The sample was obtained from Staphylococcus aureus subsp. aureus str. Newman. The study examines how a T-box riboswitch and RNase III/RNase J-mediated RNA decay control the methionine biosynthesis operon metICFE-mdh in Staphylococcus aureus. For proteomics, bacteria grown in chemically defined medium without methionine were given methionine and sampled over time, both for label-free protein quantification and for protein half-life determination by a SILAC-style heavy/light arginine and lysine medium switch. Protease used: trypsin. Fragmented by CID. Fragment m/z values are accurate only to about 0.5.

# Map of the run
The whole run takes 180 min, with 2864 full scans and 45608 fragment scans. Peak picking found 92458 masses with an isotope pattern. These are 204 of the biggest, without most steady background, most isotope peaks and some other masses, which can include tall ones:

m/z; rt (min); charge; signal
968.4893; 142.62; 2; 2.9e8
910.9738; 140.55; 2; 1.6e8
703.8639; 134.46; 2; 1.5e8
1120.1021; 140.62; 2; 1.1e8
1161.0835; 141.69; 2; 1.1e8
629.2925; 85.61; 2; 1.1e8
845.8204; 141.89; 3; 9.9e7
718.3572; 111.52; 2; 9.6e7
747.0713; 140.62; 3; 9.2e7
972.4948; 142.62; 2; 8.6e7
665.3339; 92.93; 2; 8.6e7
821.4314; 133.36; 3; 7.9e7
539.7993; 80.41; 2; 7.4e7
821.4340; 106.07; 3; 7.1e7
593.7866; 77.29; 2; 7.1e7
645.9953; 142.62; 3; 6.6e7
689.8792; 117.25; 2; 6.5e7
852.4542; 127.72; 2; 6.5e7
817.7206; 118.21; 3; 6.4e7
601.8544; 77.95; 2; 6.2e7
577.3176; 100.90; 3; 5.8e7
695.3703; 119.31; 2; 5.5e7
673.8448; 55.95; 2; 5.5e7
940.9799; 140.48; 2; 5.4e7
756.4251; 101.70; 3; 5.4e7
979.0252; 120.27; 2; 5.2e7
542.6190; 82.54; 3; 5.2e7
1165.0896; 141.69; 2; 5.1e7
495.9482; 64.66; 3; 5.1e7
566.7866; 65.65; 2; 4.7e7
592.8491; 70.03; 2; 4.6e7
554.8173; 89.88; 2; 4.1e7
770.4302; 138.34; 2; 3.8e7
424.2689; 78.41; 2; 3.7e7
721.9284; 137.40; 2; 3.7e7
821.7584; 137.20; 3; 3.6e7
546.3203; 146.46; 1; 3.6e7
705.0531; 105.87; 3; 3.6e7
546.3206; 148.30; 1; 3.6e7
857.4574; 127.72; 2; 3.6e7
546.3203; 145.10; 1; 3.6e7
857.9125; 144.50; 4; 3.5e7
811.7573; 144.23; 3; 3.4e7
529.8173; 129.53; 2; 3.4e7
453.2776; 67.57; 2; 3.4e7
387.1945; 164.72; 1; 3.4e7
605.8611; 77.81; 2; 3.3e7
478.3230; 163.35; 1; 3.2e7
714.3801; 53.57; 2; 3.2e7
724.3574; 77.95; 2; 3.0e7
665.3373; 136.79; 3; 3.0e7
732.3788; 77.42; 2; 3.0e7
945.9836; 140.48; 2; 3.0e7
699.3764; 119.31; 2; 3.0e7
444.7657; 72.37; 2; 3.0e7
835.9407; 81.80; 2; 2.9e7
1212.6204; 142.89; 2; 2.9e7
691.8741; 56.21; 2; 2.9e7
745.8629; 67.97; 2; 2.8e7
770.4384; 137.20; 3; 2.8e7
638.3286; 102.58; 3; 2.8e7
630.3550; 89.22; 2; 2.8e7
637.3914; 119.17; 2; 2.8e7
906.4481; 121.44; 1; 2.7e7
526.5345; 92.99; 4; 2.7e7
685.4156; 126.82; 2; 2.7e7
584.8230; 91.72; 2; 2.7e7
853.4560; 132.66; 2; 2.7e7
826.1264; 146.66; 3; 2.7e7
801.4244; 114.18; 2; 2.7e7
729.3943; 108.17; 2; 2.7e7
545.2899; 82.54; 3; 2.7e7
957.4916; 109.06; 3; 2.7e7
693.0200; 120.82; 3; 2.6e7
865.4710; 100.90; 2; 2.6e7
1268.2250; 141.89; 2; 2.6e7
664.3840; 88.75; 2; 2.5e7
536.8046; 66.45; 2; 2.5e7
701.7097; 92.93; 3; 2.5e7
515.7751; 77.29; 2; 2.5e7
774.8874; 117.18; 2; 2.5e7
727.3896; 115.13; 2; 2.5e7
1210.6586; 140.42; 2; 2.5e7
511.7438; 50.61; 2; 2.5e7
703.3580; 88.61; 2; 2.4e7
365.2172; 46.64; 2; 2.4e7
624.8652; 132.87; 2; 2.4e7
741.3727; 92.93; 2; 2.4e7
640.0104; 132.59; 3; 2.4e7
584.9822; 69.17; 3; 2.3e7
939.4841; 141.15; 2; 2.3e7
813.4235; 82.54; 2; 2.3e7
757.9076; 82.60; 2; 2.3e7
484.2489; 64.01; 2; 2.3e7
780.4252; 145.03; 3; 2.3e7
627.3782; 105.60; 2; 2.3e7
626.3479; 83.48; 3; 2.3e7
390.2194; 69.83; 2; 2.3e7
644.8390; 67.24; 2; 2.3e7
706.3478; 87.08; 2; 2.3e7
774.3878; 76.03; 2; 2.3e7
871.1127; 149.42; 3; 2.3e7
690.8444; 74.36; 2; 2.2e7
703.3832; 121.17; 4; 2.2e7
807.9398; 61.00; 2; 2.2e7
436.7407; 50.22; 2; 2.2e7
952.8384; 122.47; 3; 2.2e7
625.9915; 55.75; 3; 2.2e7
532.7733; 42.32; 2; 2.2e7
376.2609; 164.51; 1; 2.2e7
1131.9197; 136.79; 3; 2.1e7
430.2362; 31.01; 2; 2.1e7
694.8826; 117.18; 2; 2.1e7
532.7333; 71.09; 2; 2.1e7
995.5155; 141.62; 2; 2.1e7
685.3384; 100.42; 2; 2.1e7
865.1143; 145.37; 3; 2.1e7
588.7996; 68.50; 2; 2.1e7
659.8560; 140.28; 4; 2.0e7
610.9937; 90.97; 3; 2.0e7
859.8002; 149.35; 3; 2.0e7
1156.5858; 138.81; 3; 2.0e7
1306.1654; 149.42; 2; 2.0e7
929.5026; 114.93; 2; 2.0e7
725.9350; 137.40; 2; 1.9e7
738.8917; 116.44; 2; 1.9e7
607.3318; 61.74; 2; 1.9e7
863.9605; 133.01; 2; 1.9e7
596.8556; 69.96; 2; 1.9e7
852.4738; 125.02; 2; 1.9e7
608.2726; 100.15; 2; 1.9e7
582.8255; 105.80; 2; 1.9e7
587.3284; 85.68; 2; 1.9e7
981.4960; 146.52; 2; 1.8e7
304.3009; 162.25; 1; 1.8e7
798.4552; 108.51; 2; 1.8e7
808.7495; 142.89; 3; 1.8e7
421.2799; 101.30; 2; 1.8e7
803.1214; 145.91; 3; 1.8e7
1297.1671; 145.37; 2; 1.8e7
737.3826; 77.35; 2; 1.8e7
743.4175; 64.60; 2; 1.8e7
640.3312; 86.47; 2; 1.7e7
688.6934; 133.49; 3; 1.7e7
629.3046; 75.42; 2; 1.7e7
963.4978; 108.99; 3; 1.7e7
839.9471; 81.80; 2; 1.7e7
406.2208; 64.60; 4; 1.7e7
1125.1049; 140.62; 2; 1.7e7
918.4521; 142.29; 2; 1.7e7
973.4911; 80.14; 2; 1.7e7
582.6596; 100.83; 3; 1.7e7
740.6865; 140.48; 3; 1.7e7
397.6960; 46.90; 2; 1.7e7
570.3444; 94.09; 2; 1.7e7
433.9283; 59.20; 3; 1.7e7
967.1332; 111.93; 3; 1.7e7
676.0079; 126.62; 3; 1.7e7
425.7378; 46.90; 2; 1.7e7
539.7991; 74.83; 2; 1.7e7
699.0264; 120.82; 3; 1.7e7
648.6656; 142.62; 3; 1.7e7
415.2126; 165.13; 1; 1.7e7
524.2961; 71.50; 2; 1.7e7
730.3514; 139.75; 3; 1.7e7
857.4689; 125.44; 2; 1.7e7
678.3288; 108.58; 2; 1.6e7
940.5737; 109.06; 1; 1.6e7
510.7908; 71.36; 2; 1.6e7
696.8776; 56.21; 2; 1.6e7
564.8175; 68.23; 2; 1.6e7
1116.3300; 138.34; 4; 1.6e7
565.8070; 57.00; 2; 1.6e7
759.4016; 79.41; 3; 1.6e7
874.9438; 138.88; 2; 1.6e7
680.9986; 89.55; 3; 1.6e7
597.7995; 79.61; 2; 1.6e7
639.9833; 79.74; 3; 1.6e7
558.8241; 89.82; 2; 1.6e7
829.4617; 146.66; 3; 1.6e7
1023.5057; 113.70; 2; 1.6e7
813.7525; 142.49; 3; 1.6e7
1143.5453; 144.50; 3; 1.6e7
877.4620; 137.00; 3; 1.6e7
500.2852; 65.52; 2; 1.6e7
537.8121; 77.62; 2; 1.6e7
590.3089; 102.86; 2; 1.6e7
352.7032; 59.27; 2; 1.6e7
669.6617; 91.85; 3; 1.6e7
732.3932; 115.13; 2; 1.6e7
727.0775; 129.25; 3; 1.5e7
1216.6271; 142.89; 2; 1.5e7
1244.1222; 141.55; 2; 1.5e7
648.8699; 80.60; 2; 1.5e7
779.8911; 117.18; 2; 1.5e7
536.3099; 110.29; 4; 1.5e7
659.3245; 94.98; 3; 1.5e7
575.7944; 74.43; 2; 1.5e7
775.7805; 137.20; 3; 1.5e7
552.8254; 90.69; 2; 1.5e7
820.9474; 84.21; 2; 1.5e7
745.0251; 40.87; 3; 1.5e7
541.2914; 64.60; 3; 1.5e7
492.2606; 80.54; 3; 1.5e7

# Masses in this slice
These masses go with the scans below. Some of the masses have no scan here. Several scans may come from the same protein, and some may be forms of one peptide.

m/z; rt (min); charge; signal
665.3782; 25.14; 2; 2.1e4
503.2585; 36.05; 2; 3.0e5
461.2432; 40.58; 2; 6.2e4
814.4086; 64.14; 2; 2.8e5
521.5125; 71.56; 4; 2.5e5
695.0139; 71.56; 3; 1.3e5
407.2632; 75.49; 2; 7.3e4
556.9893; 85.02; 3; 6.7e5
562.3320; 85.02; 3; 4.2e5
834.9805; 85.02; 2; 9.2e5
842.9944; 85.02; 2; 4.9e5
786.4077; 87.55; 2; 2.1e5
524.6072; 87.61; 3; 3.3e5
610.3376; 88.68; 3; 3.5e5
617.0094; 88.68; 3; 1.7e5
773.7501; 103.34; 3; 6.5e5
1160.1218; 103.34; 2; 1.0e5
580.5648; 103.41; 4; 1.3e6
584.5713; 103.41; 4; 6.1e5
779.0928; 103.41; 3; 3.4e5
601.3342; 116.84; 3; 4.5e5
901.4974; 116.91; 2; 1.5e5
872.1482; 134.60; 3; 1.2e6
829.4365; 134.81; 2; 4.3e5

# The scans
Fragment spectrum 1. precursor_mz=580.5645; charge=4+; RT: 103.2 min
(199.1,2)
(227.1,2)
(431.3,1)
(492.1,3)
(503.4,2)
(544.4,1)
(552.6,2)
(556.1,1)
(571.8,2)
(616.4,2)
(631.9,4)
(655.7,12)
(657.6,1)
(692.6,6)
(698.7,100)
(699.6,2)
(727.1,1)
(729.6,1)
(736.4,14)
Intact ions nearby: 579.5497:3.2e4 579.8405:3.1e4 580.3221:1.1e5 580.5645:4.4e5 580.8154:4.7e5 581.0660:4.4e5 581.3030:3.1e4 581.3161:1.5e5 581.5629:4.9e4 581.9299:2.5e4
Potential peptides:
  ILEAINPEKDVDGFHPINIGK (prob. 0.90)
Source protein: Bifunctional protein FolD (folD, A6QFS2)
Labelled peaks: a2 (199.1); y9++ (492.1); y17+++ (631.9); y18+++ (655.7); y20+++ (736.4)

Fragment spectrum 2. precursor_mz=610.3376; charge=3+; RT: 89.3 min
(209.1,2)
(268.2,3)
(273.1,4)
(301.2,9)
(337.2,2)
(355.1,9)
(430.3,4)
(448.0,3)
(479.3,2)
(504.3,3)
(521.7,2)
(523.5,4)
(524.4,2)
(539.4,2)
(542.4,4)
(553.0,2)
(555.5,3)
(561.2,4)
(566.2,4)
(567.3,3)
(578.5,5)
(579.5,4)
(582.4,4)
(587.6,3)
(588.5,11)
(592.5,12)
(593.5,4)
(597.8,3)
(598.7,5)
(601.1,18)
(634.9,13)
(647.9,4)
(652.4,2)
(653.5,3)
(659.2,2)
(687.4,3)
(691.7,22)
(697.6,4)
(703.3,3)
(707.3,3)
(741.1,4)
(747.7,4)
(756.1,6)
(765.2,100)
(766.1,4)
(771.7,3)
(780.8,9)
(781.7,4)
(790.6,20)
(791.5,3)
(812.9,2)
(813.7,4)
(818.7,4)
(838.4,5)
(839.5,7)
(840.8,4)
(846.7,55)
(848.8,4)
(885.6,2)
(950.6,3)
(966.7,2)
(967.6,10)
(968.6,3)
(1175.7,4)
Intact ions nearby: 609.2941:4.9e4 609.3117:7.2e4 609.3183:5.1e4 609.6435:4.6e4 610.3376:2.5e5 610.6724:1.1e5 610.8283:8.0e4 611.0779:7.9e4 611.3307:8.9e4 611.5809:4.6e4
Potential peptides:
  HYFILNFPQRPGALR (prob. 0.99)
Source protein: L-threonine dehydratase biosynthetic IlvA (ilvA, Q99SJ1)
Labelled peaks: a2 (273.1); b2 (301.2); b3-H2O (430.3); b4 (561.2); y10++ (578.5); y11++ (634.9); y12++ (691.7); b11++ (707.3); y13++ (765.2); y14++ (846.7)

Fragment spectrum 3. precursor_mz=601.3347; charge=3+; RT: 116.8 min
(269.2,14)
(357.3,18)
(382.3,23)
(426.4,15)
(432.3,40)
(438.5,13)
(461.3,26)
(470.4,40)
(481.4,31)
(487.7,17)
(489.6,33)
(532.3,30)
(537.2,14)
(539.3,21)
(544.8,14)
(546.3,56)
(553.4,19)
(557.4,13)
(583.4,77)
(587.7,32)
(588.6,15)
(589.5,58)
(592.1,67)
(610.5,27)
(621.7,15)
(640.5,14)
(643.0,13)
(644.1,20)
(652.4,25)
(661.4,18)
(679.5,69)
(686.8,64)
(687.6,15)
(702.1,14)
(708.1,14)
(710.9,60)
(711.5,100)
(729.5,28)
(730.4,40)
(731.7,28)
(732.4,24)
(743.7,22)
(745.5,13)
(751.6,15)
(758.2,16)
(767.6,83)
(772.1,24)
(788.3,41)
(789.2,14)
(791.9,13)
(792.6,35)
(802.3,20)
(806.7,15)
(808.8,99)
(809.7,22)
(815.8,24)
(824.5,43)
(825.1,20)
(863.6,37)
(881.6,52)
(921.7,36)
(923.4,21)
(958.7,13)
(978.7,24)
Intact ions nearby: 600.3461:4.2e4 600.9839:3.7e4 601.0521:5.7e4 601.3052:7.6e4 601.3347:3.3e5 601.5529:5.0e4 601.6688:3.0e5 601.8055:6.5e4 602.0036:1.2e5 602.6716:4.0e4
Potential peptides:
  K(+8.01)AQEDVLEGLTEVLNK(+8.01) (prob. 0.99)
Source protein: Catabolite control protein A (ccpA, P67655)
Labelled peaks: y2 (269.2); y3 (382.3); b8++ (461.3); y4 (481.4); b10++ (546.3); y5 (610.5); b12++ or b6-H2O (661.4); b6 (679.5); b13-H2O++ (702.1); b13++ (710.9); y6 (711.5); b14++ (767.6); b7 (792.6); y7-H2O (806.7); y7 or b15++ (824.5); y8 (881.6); b8 (921.7); b9 (978.7)

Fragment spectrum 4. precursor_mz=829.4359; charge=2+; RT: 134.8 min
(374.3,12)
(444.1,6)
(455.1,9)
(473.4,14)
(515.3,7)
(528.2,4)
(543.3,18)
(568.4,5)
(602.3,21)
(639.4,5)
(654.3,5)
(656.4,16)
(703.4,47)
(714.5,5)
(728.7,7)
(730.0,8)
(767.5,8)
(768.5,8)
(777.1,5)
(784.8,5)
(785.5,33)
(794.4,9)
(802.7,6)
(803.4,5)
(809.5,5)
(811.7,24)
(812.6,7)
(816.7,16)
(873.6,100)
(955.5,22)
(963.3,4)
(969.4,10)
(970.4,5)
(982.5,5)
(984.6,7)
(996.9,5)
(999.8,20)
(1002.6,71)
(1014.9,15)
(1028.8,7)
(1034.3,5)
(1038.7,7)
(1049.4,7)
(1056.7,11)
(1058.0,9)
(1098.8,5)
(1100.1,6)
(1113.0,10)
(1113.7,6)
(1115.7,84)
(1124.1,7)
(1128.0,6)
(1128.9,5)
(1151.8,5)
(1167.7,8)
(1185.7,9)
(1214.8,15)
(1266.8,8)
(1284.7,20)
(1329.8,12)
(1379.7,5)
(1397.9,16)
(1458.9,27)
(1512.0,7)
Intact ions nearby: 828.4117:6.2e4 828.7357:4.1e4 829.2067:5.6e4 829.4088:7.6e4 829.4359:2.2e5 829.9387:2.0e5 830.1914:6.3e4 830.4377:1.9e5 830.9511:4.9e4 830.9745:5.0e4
Potential peptides:
  AQEDVLEGLTEVLNK (prob. 0.99)
Source protein: Catabolite control protein A (ccpA, P67655)
Labelled peaks: y3 (374.3); y4 (473.4); a5 (515.3); b5 (543.3); y5 (602.3); b6-NH3 (639.4); b6 (656.4); y6 (703.4); y13++ (730.0); b7-H2O (767.5); b7 (785.5); y7 (816.7); y8 (873.6); b9 (955.5); y9-H2O (984.6); y9 (1002.6); b10-H2O (1038.7); b10 (1056.7); y10 (1115.7); b11-H2O (1167.7); b11 (1185.7); y11 (1214.8); b12-H2O (1266.8); b12 (1284.7); y12 (1329.8); b13-H2O (1379.7); b13 (1397.9); y13 (1458.9); b14 (1512.0)

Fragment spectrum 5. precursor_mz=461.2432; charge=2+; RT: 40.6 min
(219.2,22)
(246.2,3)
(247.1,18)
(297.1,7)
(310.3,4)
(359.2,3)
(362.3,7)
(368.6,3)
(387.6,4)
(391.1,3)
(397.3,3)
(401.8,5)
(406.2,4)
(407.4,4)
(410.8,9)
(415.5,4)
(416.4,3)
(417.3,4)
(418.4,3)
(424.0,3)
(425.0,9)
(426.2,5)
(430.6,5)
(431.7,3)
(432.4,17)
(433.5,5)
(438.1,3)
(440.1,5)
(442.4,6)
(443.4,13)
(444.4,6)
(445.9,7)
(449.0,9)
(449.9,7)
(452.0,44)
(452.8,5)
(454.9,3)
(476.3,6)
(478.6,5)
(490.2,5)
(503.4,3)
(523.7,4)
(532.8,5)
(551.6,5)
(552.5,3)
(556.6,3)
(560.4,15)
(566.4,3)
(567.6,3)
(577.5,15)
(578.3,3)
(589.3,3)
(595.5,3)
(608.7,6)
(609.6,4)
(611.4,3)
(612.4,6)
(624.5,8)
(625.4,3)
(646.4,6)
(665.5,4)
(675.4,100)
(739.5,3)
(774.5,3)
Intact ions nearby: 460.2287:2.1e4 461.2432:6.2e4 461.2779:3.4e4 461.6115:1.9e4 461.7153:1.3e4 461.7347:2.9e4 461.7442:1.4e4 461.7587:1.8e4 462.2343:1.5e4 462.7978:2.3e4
Potential peptides:
  FVDGASVAR (prob. 0.99)
Source protein: L-threonine dehydratase biosynthetic IlvA (ilvA, Q99SJ1)
Labelled peaks: a2 (219.2); y2 (246.2); b2 (247.1); b3 (362.3); y4 (432.4); y4 M+1 (433.5); prec-H2O++ (452.0); y5 (503.4); y6 (560.4); b6 (577.5); b6 M+1 (578.3); y7 (675.4); y8 (774.5)

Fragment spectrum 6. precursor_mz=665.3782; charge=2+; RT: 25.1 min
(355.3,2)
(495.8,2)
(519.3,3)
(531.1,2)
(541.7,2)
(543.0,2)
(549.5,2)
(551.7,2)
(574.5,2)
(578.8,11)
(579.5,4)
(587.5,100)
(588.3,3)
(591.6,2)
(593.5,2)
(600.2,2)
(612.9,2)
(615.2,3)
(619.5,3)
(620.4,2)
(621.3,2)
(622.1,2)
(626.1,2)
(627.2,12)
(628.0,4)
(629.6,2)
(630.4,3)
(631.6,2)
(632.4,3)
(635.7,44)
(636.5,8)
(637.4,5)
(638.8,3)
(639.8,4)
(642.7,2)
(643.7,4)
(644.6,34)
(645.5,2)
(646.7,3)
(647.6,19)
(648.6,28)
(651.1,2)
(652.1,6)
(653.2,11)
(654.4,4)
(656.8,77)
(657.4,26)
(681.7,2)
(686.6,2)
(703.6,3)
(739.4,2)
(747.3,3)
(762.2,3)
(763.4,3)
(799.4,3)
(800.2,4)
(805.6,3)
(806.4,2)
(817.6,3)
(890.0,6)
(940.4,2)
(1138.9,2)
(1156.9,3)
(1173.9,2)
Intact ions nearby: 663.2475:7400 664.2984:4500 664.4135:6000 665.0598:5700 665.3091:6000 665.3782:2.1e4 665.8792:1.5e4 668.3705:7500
Potential peptides:
  RLNYRPNAVAR (prob. 0.85)
Source protein: Catabolite control protein A (ccpA, P67655)
Labelled peaks: a4 (519.3); y10++ (587.5); y6 (627.2); prec-H2O++ (656.8); b5 (703.6)

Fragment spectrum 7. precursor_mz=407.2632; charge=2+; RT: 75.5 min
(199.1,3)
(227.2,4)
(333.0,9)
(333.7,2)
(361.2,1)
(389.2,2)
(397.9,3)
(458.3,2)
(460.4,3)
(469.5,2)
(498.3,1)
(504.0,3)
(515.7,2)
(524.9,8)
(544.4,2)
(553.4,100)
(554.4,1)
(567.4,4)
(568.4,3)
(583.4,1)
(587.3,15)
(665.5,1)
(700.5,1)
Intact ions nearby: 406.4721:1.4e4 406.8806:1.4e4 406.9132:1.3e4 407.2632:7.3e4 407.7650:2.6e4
Potential peptides:
  IIEVALR (prob. 0.75)
Labelled peaks: a2 (199.1); b2 (227.2); y4 (458.3); y5 (587.3)

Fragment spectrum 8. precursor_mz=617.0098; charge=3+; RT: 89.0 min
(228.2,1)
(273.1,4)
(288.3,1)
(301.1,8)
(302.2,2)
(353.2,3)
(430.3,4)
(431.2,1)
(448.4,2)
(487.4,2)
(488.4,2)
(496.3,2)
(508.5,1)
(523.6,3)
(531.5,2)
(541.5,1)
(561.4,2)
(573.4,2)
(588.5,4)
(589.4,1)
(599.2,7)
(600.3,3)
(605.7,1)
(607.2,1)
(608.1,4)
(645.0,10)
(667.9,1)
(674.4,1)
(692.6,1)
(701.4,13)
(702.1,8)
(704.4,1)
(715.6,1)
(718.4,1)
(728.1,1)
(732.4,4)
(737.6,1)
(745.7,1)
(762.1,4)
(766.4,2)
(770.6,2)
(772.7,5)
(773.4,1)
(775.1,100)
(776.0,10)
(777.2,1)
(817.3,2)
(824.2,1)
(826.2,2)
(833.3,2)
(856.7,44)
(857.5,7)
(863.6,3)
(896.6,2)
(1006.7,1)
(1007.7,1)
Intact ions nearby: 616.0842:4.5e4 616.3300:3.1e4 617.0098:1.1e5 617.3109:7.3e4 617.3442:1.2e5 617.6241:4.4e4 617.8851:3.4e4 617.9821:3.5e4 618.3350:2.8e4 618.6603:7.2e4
Compared with scan 2, this peptide measures about 20.02 Da heavier. Recurring here: scan 2's b2. Shifted by that mass, divided by the ion's charge: scan 2's y10++ to 588.5, y11++ to 645.0, y12++ to 701.4, y13++ to 775.1, y14++ to 856.7.
Potential peptides:
  HYFILNFPQR(+10.01)PGALR(+10.01) (prob. 0.99)
Source protein: L-threonine dehydratase biosynthetic IlvA (ilvA, Q99SJ1)
Labelled peaks: b2 (301.1); b3-H2O (430.3); b3-H2O M+1 (431.2); b3 (448.4); y5 (523.6); y10++ (588.5); y11++ (645.0); y12++ (701.4); b6-H2O (770.6); y13++ (775.1); y14++ (856.7)

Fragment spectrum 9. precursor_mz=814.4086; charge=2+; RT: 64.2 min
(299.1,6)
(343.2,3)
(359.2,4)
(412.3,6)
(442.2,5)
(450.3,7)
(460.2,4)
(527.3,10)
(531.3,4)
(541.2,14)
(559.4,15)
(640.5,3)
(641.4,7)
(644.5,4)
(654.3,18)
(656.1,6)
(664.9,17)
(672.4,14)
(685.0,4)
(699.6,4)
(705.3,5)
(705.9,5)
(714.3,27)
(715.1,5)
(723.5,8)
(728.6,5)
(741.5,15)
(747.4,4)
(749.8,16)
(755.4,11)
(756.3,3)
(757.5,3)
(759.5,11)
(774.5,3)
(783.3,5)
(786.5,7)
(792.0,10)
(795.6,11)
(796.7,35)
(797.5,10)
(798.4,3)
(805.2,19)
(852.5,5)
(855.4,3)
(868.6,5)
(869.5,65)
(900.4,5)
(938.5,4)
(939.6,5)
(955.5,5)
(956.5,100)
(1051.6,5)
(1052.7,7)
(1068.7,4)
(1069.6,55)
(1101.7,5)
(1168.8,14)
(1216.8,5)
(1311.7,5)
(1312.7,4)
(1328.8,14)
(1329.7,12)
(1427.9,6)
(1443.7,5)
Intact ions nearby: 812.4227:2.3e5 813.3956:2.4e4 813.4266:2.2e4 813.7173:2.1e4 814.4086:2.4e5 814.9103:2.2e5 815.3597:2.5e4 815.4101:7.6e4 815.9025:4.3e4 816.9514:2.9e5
Potential peptides:
  TVVC(+57.02)VISGGNNDINR(+10.01) (prob. 0.99)
Source protein: L-threonine dehydratase biosynthetic IlvA (ilvA, Q99SJ1)
Labelled peaks: y2 (299.1); y3 (412.3); b4-H2O (442.2); b4 (460.2); y4 (527.3); a5 (531.3); b5-H2O (541.2); b5 (559.4); y5 (641.4); a6 (644.5); b6-H2O (654.3); y12++ (664.9); b6 (672.4); y13++ (714.3); b7-H2O (741.5); y6 (755.4); y6 M+1 (756.3); b7 (759.5); y8-NH3 (852.5); y8 (869.5); y9-H2O (938.5); y9-NH3 (939.6); y9 (956.5); y10-H2O (1051.6); y10-NH3 (1052.7); y10 (1069.6); b11 (1101.7); y11 (1168.8); y12 (1328.8); y13 (1427.9); b14 (1443.7)

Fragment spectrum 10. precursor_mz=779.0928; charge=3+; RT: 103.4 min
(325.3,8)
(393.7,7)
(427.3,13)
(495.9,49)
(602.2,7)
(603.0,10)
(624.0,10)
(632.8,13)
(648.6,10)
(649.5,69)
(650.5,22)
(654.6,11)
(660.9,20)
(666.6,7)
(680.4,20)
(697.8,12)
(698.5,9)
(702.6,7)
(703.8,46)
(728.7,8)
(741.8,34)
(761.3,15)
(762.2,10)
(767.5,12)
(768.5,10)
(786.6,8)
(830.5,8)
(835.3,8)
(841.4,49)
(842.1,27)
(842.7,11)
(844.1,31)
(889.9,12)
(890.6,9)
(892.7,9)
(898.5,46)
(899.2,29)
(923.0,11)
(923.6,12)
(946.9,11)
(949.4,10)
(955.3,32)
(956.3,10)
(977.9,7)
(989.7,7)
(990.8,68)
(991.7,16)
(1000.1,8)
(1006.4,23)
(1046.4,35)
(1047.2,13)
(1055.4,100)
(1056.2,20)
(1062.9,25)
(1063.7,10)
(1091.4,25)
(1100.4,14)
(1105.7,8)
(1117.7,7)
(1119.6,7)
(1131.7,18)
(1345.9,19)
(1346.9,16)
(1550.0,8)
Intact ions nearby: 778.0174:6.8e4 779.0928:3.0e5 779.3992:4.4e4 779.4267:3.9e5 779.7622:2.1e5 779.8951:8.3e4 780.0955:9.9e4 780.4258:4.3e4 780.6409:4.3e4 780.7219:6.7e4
Potential peptides:
  ILEAINPEK(+8.01)DVDGFHPINIGK(+8.01) (prob. 0.99)
Source protein: Bifunctional protein FolD (folD, A6QFS2)
Labelled peaks: y3 (325.3); y7++ (393.7); b4 (427.3); y9++ (495.9); y11++ (603.0); y6 (649.5); y6 M+1 (650.5); b6 (654.6); y19+++ (703.8); y13++ (728.7); y20+++ (741.8); y7 (786.6); b15-H2O++ (835.3); y15++ (841.4); b15++ (844.1); b16++ (892.7); y16++ (898.5); b17++ (949.4); y17++ (955.3); y9 or y18++ (990.8); b18++ (1006.4); y19-H2O++ (1046.4); y19++ (1055.4); b19++ (1062.9); b20++ (1091.4); y10 (1105.7); b10 (1131.7); b12 (1345.9); b12 M+1 (1346.9); b14 (1550.0)

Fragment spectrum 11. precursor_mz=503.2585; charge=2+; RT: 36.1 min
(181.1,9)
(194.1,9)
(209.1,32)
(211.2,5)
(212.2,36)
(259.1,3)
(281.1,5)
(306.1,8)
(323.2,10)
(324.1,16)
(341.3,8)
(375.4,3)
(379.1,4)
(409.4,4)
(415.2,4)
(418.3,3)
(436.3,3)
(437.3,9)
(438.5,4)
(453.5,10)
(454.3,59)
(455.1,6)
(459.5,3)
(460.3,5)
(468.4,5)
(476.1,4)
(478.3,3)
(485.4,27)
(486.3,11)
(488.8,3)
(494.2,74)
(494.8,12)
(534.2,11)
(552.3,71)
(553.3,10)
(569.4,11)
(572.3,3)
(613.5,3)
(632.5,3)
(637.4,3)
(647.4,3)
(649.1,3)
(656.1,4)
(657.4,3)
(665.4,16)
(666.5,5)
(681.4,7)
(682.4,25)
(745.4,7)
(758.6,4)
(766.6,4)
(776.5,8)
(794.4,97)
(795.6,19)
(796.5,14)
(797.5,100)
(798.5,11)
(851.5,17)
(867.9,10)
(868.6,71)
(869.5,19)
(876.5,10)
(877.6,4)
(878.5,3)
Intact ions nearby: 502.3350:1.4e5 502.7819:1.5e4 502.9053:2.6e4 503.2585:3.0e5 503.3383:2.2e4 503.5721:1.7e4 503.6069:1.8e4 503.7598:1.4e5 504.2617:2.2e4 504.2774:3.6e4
Potential peptides:
  HADIDLEGK(+8.01) (prob. 0.99)
Source protein: Bifunctional protein FolD (folD, A6QFS2)
Labelled peaks: a2 (181.1); y2-H2O (194.1); b2 (209.1); y2 (212.2); b3-H2O (306.1); y3-H2O (323.2); b3 (324.1); y3 (341.3); y4-H2O (436.3); b4 (437.3); y4 (454.3); y4 M+1 (455.1); prec-H2O++ (494.2); b5-H2O (534.2); b5 (552.3); b5 M+1 (553.3); y5 (569.4); a6 (637.4); b6-H2O (647.4); b6 (665.4); b6 M+1 (666.5); y6 (682.4); b7-H2O (776.5); b7 (794.4); b7 M+1 (795.6); y7 (797.5); y7 M+1 (798.5); b8 (851.5); y8 (868.6); y8 M+1 (869.5)

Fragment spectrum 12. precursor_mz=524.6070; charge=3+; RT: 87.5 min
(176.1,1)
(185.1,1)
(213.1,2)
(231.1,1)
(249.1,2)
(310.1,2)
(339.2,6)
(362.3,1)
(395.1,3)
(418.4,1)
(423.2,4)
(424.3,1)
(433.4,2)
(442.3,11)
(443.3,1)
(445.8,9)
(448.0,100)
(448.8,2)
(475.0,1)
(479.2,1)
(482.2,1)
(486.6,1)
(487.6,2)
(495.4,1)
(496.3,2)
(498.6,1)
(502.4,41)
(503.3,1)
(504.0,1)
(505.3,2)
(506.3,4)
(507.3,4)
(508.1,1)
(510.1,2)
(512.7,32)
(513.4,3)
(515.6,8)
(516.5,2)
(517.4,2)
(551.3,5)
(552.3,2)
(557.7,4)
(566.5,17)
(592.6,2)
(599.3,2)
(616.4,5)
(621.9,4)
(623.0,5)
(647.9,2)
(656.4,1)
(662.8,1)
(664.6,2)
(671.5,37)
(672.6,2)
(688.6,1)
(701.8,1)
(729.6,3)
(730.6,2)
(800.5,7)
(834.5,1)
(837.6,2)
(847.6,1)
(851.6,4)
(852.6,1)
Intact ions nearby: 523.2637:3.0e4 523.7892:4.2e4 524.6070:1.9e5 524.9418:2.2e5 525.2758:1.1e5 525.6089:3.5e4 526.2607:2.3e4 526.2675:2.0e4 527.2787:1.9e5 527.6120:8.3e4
Potential peptides:
  ETPLQLDHYLSQK (prob. 0.99)
Source protein: L-threonine dehydratase biosynthetic IlvA (ilvA, Q99SJ1)
Labelled peaks: b2-H2O (213.1); b3-H2O (310.1); b4-H2O (423.2); b4-H2O M+1 (424.3); y11-H2O+++ or y11-NH3+++ (442.3); y7++ (445.8); y11+++ (448.0); y8++ (502.4); b5-H2O (551.3); b5-H2O M+1 (552.3); y9++ (566.5); y10++ (623.0); y11++ (671.5)

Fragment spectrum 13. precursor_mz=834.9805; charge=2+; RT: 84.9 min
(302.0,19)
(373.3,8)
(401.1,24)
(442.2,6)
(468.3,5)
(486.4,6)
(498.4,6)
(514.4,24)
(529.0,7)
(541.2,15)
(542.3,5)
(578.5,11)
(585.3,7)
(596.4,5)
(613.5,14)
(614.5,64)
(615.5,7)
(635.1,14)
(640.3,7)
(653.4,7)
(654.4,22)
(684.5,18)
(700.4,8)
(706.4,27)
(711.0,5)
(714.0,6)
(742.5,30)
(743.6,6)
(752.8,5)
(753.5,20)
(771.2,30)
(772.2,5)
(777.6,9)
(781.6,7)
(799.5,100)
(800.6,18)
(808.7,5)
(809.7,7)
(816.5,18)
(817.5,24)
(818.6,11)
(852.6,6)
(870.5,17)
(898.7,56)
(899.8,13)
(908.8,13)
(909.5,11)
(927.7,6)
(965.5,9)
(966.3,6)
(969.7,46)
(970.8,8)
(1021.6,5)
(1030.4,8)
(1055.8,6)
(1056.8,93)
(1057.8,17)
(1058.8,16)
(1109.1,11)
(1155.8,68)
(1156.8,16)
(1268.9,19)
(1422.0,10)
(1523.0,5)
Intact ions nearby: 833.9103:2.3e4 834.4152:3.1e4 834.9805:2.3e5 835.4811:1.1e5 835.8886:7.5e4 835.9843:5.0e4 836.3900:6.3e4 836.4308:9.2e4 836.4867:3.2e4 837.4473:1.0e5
Potential peptides:
  DADVIVSAVGKPGLVTK (prob. 0.99)
Source protein: Bifunctional protein FolD (folD, A6QFS2)
Labelled peaks: b3 (302.0); a4 (373.3); b4 (401.1); a5 (486.4); b5 (514.4); y11++ (529.0); y12++ (578.5); a6 (585.3); b6 (613.5); y6 (614.5); y6 M+1 (615.5); y13++ (635.1); y14++ (684.5); b7 (700.4); y7 (742.5); y7 M+1 (743.6); b8-H2O (753.5); y16++ (777.6); y8-H2O (781.6); y8 (799.5); y8 M+1 (800.6); b9-H2O (852.6); b9 (870.5); y9 (898.7); y9 M+1 (899.8); b10-H2O (909.5); b10 (927.7); y10 (969.7); y10 M+1 (970.8); b11 (1055.8); y11 (1056.8); y11 M+1 (1057.8); y12 (1155.8); y12 M+1 (1156.8); y13 (1268.9); b15 (1422.0); b16 (1523.0)

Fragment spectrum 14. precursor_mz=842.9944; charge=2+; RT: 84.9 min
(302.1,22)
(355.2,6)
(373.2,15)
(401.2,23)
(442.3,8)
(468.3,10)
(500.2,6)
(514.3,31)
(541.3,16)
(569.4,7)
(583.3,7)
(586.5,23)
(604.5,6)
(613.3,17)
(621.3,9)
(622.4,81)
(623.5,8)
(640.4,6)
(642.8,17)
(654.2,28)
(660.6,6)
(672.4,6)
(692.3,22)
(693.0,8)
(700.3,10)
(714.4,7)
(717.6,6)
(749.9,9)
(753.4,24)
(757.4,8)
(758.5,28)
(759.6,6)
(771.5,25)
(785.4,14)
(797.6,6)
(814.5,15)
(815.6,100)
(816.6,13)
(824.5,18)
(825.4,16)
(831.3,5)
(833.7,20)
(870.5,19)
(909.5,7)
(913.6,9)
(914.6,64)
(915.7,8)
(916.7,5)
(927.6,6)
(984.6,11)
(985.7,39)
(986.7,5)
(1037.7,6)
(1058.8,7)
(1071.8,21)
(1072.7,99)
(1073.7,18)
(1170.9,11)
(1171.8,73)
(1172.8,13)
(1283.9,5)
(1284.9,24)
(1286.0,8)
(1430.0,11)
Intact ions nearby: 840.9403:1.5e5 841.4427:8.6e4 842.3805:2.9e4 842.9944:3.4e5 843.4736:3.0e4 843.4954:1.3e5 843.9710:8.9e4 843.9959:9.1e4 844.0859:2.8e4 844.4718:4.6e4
Relative to scan 13, the neutral mass is about 16.03 Da heavier. Shared peaks include scan 13's b3, b4, b5, b6, b7, b9 and b10. Shifted by that mass: that scan's y7 to 758.5, y8 to 815.6, y9 to 914.6, y10 to 985.7, y11 to 1072.7.
Potential peptides:
  DADVIVSAVGK(+8.01)PGLVTK(+8.01) (prob. 0.99)
Source protein: Bifunctional protein FolD (folD, A6QFS2)
Labelled peaks: b3 (302.1); y3 (355.2); a4 (373.2); b4 (401.2); y4 (468.3); b5 (514.3); y12++ (586.5); y6-H2O (604.5); b6 (613.3); y6 (622.4); y6 M+1 (623.5); a7 (672.4); b7 (700.3); y15++ (749.9); b8-H2O (753.4); y7 (758.5); y7 M+1 (759.6); b8 (771.5); y16++ (785.4); y8-H2O (797.6); y8 (815.6); y8 M+1 (816.6); b9 (870.5); b10-H2O (909.5); y9 (914.6); y9 M+1 (915.7); b10 (927.6); y10 (985.7); y10 M+1 (986.7); y11 (1072.7); y11 M+1 (1073.7); y12 (1171.8); y12 M+1 (1172.8); y13 (1284.9); y13 M+1 (1286.0); b15 (1430.0)

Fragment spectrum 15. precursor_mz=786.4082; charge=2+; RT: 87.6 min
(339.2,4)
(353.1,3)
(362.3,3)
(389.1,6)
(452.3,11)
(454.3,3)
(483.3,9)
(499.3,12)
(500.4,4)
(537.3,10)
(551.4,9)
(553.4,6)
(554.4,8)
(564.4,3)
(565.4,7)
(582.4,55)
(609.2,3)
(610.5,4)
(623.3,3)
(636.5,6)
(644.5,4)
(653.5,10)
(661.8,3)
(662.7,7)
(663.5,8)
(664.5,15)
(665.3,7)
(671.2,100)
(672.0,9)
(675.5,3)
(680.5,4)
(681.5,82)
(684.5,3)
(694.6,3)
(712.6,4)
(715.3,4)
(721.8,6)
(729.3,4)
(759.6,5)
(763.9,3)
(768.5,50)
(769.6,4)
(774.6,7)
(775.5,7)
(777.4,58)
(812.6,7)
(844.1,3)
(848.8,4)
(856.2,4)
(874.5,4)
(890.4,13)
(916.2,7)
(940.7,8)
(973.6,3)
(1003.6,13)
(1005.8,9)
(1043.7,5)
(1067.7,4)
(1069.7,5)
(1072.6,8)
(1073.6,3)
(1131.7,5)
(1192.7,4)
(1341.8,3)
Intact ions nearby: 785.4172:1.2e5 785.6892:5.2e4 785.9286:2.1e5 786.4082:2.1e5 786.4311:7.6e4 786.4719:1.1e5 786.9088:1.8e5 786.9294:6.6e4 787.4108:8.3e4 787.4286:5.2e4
Potential peptides:
  ETPLQLDHYLSQK (prob. 0.99)
Source protein: L-threonine dehydratase biosynthetic IlvA (ilvA, Q99SJ1)
Labelled peaks: y3 (362.3); b5-H2O (551.4); b6-H2O (664.5); y11++ (671.2); prec-H2O++ (777.4); y7 (890.4); y8 (1003.6); y9 (1131.7); b10-H2O (1192.7); y11 (1341.8)

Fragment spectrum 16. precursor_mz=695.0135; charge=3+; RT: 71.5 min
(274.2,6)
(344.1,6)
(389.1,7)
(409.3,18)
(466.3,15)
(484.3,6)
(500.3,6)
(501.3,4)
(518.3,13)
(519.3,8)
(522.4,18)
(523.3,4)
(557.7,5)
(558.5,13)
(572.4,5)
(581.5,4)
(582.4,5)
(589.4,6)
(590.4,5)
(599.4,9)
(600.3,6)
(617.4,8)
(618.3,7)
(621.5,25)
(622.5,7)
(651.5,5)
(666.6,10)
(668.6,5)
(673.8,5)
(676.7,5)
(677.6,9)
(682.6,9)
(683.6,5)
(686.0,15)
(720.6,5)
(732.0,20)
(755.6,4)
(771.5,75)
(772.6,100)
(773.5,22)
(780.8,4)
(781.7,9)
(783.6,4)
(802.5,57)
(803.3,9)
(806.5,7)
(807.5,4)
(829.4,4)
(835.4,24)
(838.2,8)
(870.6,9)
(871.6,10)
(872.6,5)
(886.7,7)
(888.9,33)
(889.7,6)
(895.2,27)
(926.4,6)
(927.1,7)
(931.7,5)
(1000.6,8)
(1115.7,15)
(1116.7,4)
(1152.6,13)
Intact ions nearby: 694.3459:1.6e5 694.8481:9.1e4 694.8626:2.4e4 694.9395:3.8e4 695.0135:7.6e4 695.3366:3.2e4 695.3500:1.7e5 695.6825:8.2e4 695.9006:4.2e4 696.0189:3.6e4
Potential peptides:
  YMNDEKIEEPNVVLPHR (prob. 0.99)
Source protein: Catabolite control protein A (ccpA, P67655)
Labelled peaks: y3 or b3 (409.3); y8++ (466.3); y4 (522.4); y4 M+1 (523.3); y5 (621.5); y5 M+1 (622.5); b11++ (682.6); y6 (720.6); b12++ (732.0); y13-H2O++ (771.5); b13-H2O++ (772.6); y13++ (780.8); b13++ (781.7); b14++ or y14++ (838.2); y15++ (895.2); y8 (931.7); b9 (1152.6)

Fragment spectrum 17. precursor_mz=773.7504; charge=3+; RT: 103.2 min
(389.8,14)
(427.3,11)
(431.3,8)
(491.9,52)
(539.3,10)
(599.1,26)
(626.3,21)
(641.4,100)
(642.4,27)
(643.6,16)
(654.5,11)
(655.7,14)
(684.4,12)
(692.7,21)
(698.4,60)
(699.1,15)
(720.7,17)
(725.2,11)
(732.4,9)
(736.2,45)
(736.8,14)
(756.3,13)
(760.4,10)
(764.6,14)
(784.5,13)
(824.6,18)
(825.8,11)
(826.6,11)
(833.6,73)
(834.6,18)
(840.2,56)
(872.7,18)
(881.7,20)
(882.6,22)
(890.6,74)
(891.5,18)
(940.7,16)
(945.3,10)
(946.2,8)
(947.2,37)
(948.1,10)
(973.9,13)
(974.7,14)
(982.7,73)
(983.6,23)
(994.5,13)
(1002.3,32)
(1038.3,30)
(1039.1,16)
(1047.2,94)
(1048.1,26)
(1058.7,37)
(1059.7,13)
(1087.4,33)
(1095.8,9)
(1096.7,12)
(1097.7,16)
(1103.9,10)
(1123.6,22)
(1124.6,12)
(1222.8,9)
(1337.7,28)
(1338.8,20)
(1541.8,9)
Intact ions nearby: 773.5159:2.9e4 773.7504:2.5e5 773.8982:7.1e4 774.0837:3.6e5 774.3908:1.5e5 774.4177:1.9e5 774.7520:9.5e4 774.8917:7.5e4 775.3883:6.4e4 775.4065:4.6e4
The same neutral mass as scan 1, in a different charge state and at about the same time. Shared peaks include that scan's y9++, y18+++ and y20+++.
Potential peptides:
  ILEAINPEKDVDGFHPINIGK (prob. 0.99)
Source protein: Bifunctional protein FolD (folD, A6QFS2)
Labelled peaks: y7++ (389.8); b4 (427.3); y4 (431.3); y9++ (491.9); y11++ (599.1); y6 (641.4); y6 M+1 (642.4); b6 (654.5); y18+++ (655.7); y13++ (720.7); b20+++ (725.2); y20+++ (736.2); y15++ (833.6); b15++ (840.2); y16++ (890.6); b17++ (945.3); y17++ (947.2); y9 or y18++ (982.7); b18++ (1002.3); y19++ (1047.2); b19++ (1058.7); b20++ (1087.4); y10 (1097.7); y20++ (1103.9); b10 (1123.6); b10 M+1 (1124.6); b11 (1222.8); b12 (1337.7); b12 M+1 (1338.8); b14 (1541.8)

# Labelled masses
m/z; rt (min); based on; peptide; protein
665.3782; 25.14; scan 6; RLNYRPNAVAR; ccpA
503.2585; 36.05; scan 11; HADIDLEGK(+8.01); folD
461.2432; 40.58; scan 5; FVDGASVAR; ilvA
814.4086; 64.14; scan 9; TVVC(+57.02)VISGGNNDINR(+10.01); ilvA
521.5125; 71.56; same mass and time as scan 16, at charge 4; YMNDEKIEEPNVVLPHR; ccpA
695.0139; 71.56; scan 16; YMNDEKIEEPNVVLPHR; ccpA
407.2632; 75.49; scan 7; IIEVALR (uncertain); -
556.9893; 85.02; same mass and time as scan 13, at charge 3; DADVIVSAVGKPGLVTK; folD
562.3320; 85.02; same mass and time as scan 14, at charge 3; DADVIVSAVGK(+8.01)PGLVTK(+8.01); folD
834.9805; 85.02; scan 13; DADVIVSAVGKPGLVTK; folD
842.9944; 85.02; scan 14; DADVIVSAVGK(+8.01)PGLVTK(+8.01); folD
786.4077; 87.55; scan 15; ETPLQLDHYLSQK; ilvA
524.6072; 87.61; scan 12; ETPLQLDHYLSQK; ilvA
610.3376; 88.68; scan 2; HYFILNFPQRPGALR; ilvA
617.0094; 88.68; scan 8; HYFILNFPQR(+10.01)PGALR(+10.01); ilvA
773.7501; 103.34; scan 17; ILEAINPEKDVDGFHPINIGK; folD
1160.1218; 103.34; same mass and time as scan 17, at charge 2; ILEAINPEKDVDGFHPINIGK; folD
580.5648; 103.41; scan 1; ILEAINPEKDVDGFHPINIGK; folD
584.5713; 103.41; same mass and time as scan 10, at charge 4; ILEAINPEK(+8.01)DVDGFHPINIGK(+8.01); folD
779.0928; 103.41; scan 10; ILEAINPEK(+8.01)DVDGFHPINIGK(+8.01); folD
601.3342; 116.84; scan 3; K(+8.01)AQEDVLEGLTEVLNK(+8.01); ccpA
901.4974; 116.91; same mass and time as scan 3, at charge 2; K(+8.01)AQEDVLEGLTEVLNK(+8.01); ccpA
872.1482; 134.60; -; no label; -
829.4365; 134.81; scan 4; AQEDVLEGLTEVLNK; ccpA

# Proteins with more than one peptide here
- Scans 1, 10, 11, 13, 14 and 17: 3 peptides of Bifunctional protein FolD (folD, A6QFS2). These scans cover residues 109-129, 151-159 and 201-217 of its 286 residues.
- Scans 2, 5, 8, 9, 12 and 15: 4 peptides of L-threonine dehydratase biosynthetic IlvA (ilvA, Q99SJ1). These scans cover residues 25-37, 240-248, 309-323 and 339-353 of its 422 residues.
- Scans 3, 4, 6 and 16: 4 peptides of Catabolite control protein A (ccpA, P67655). These scans cover residues 43-53, 190-205 and 305-321 of its 329 residues.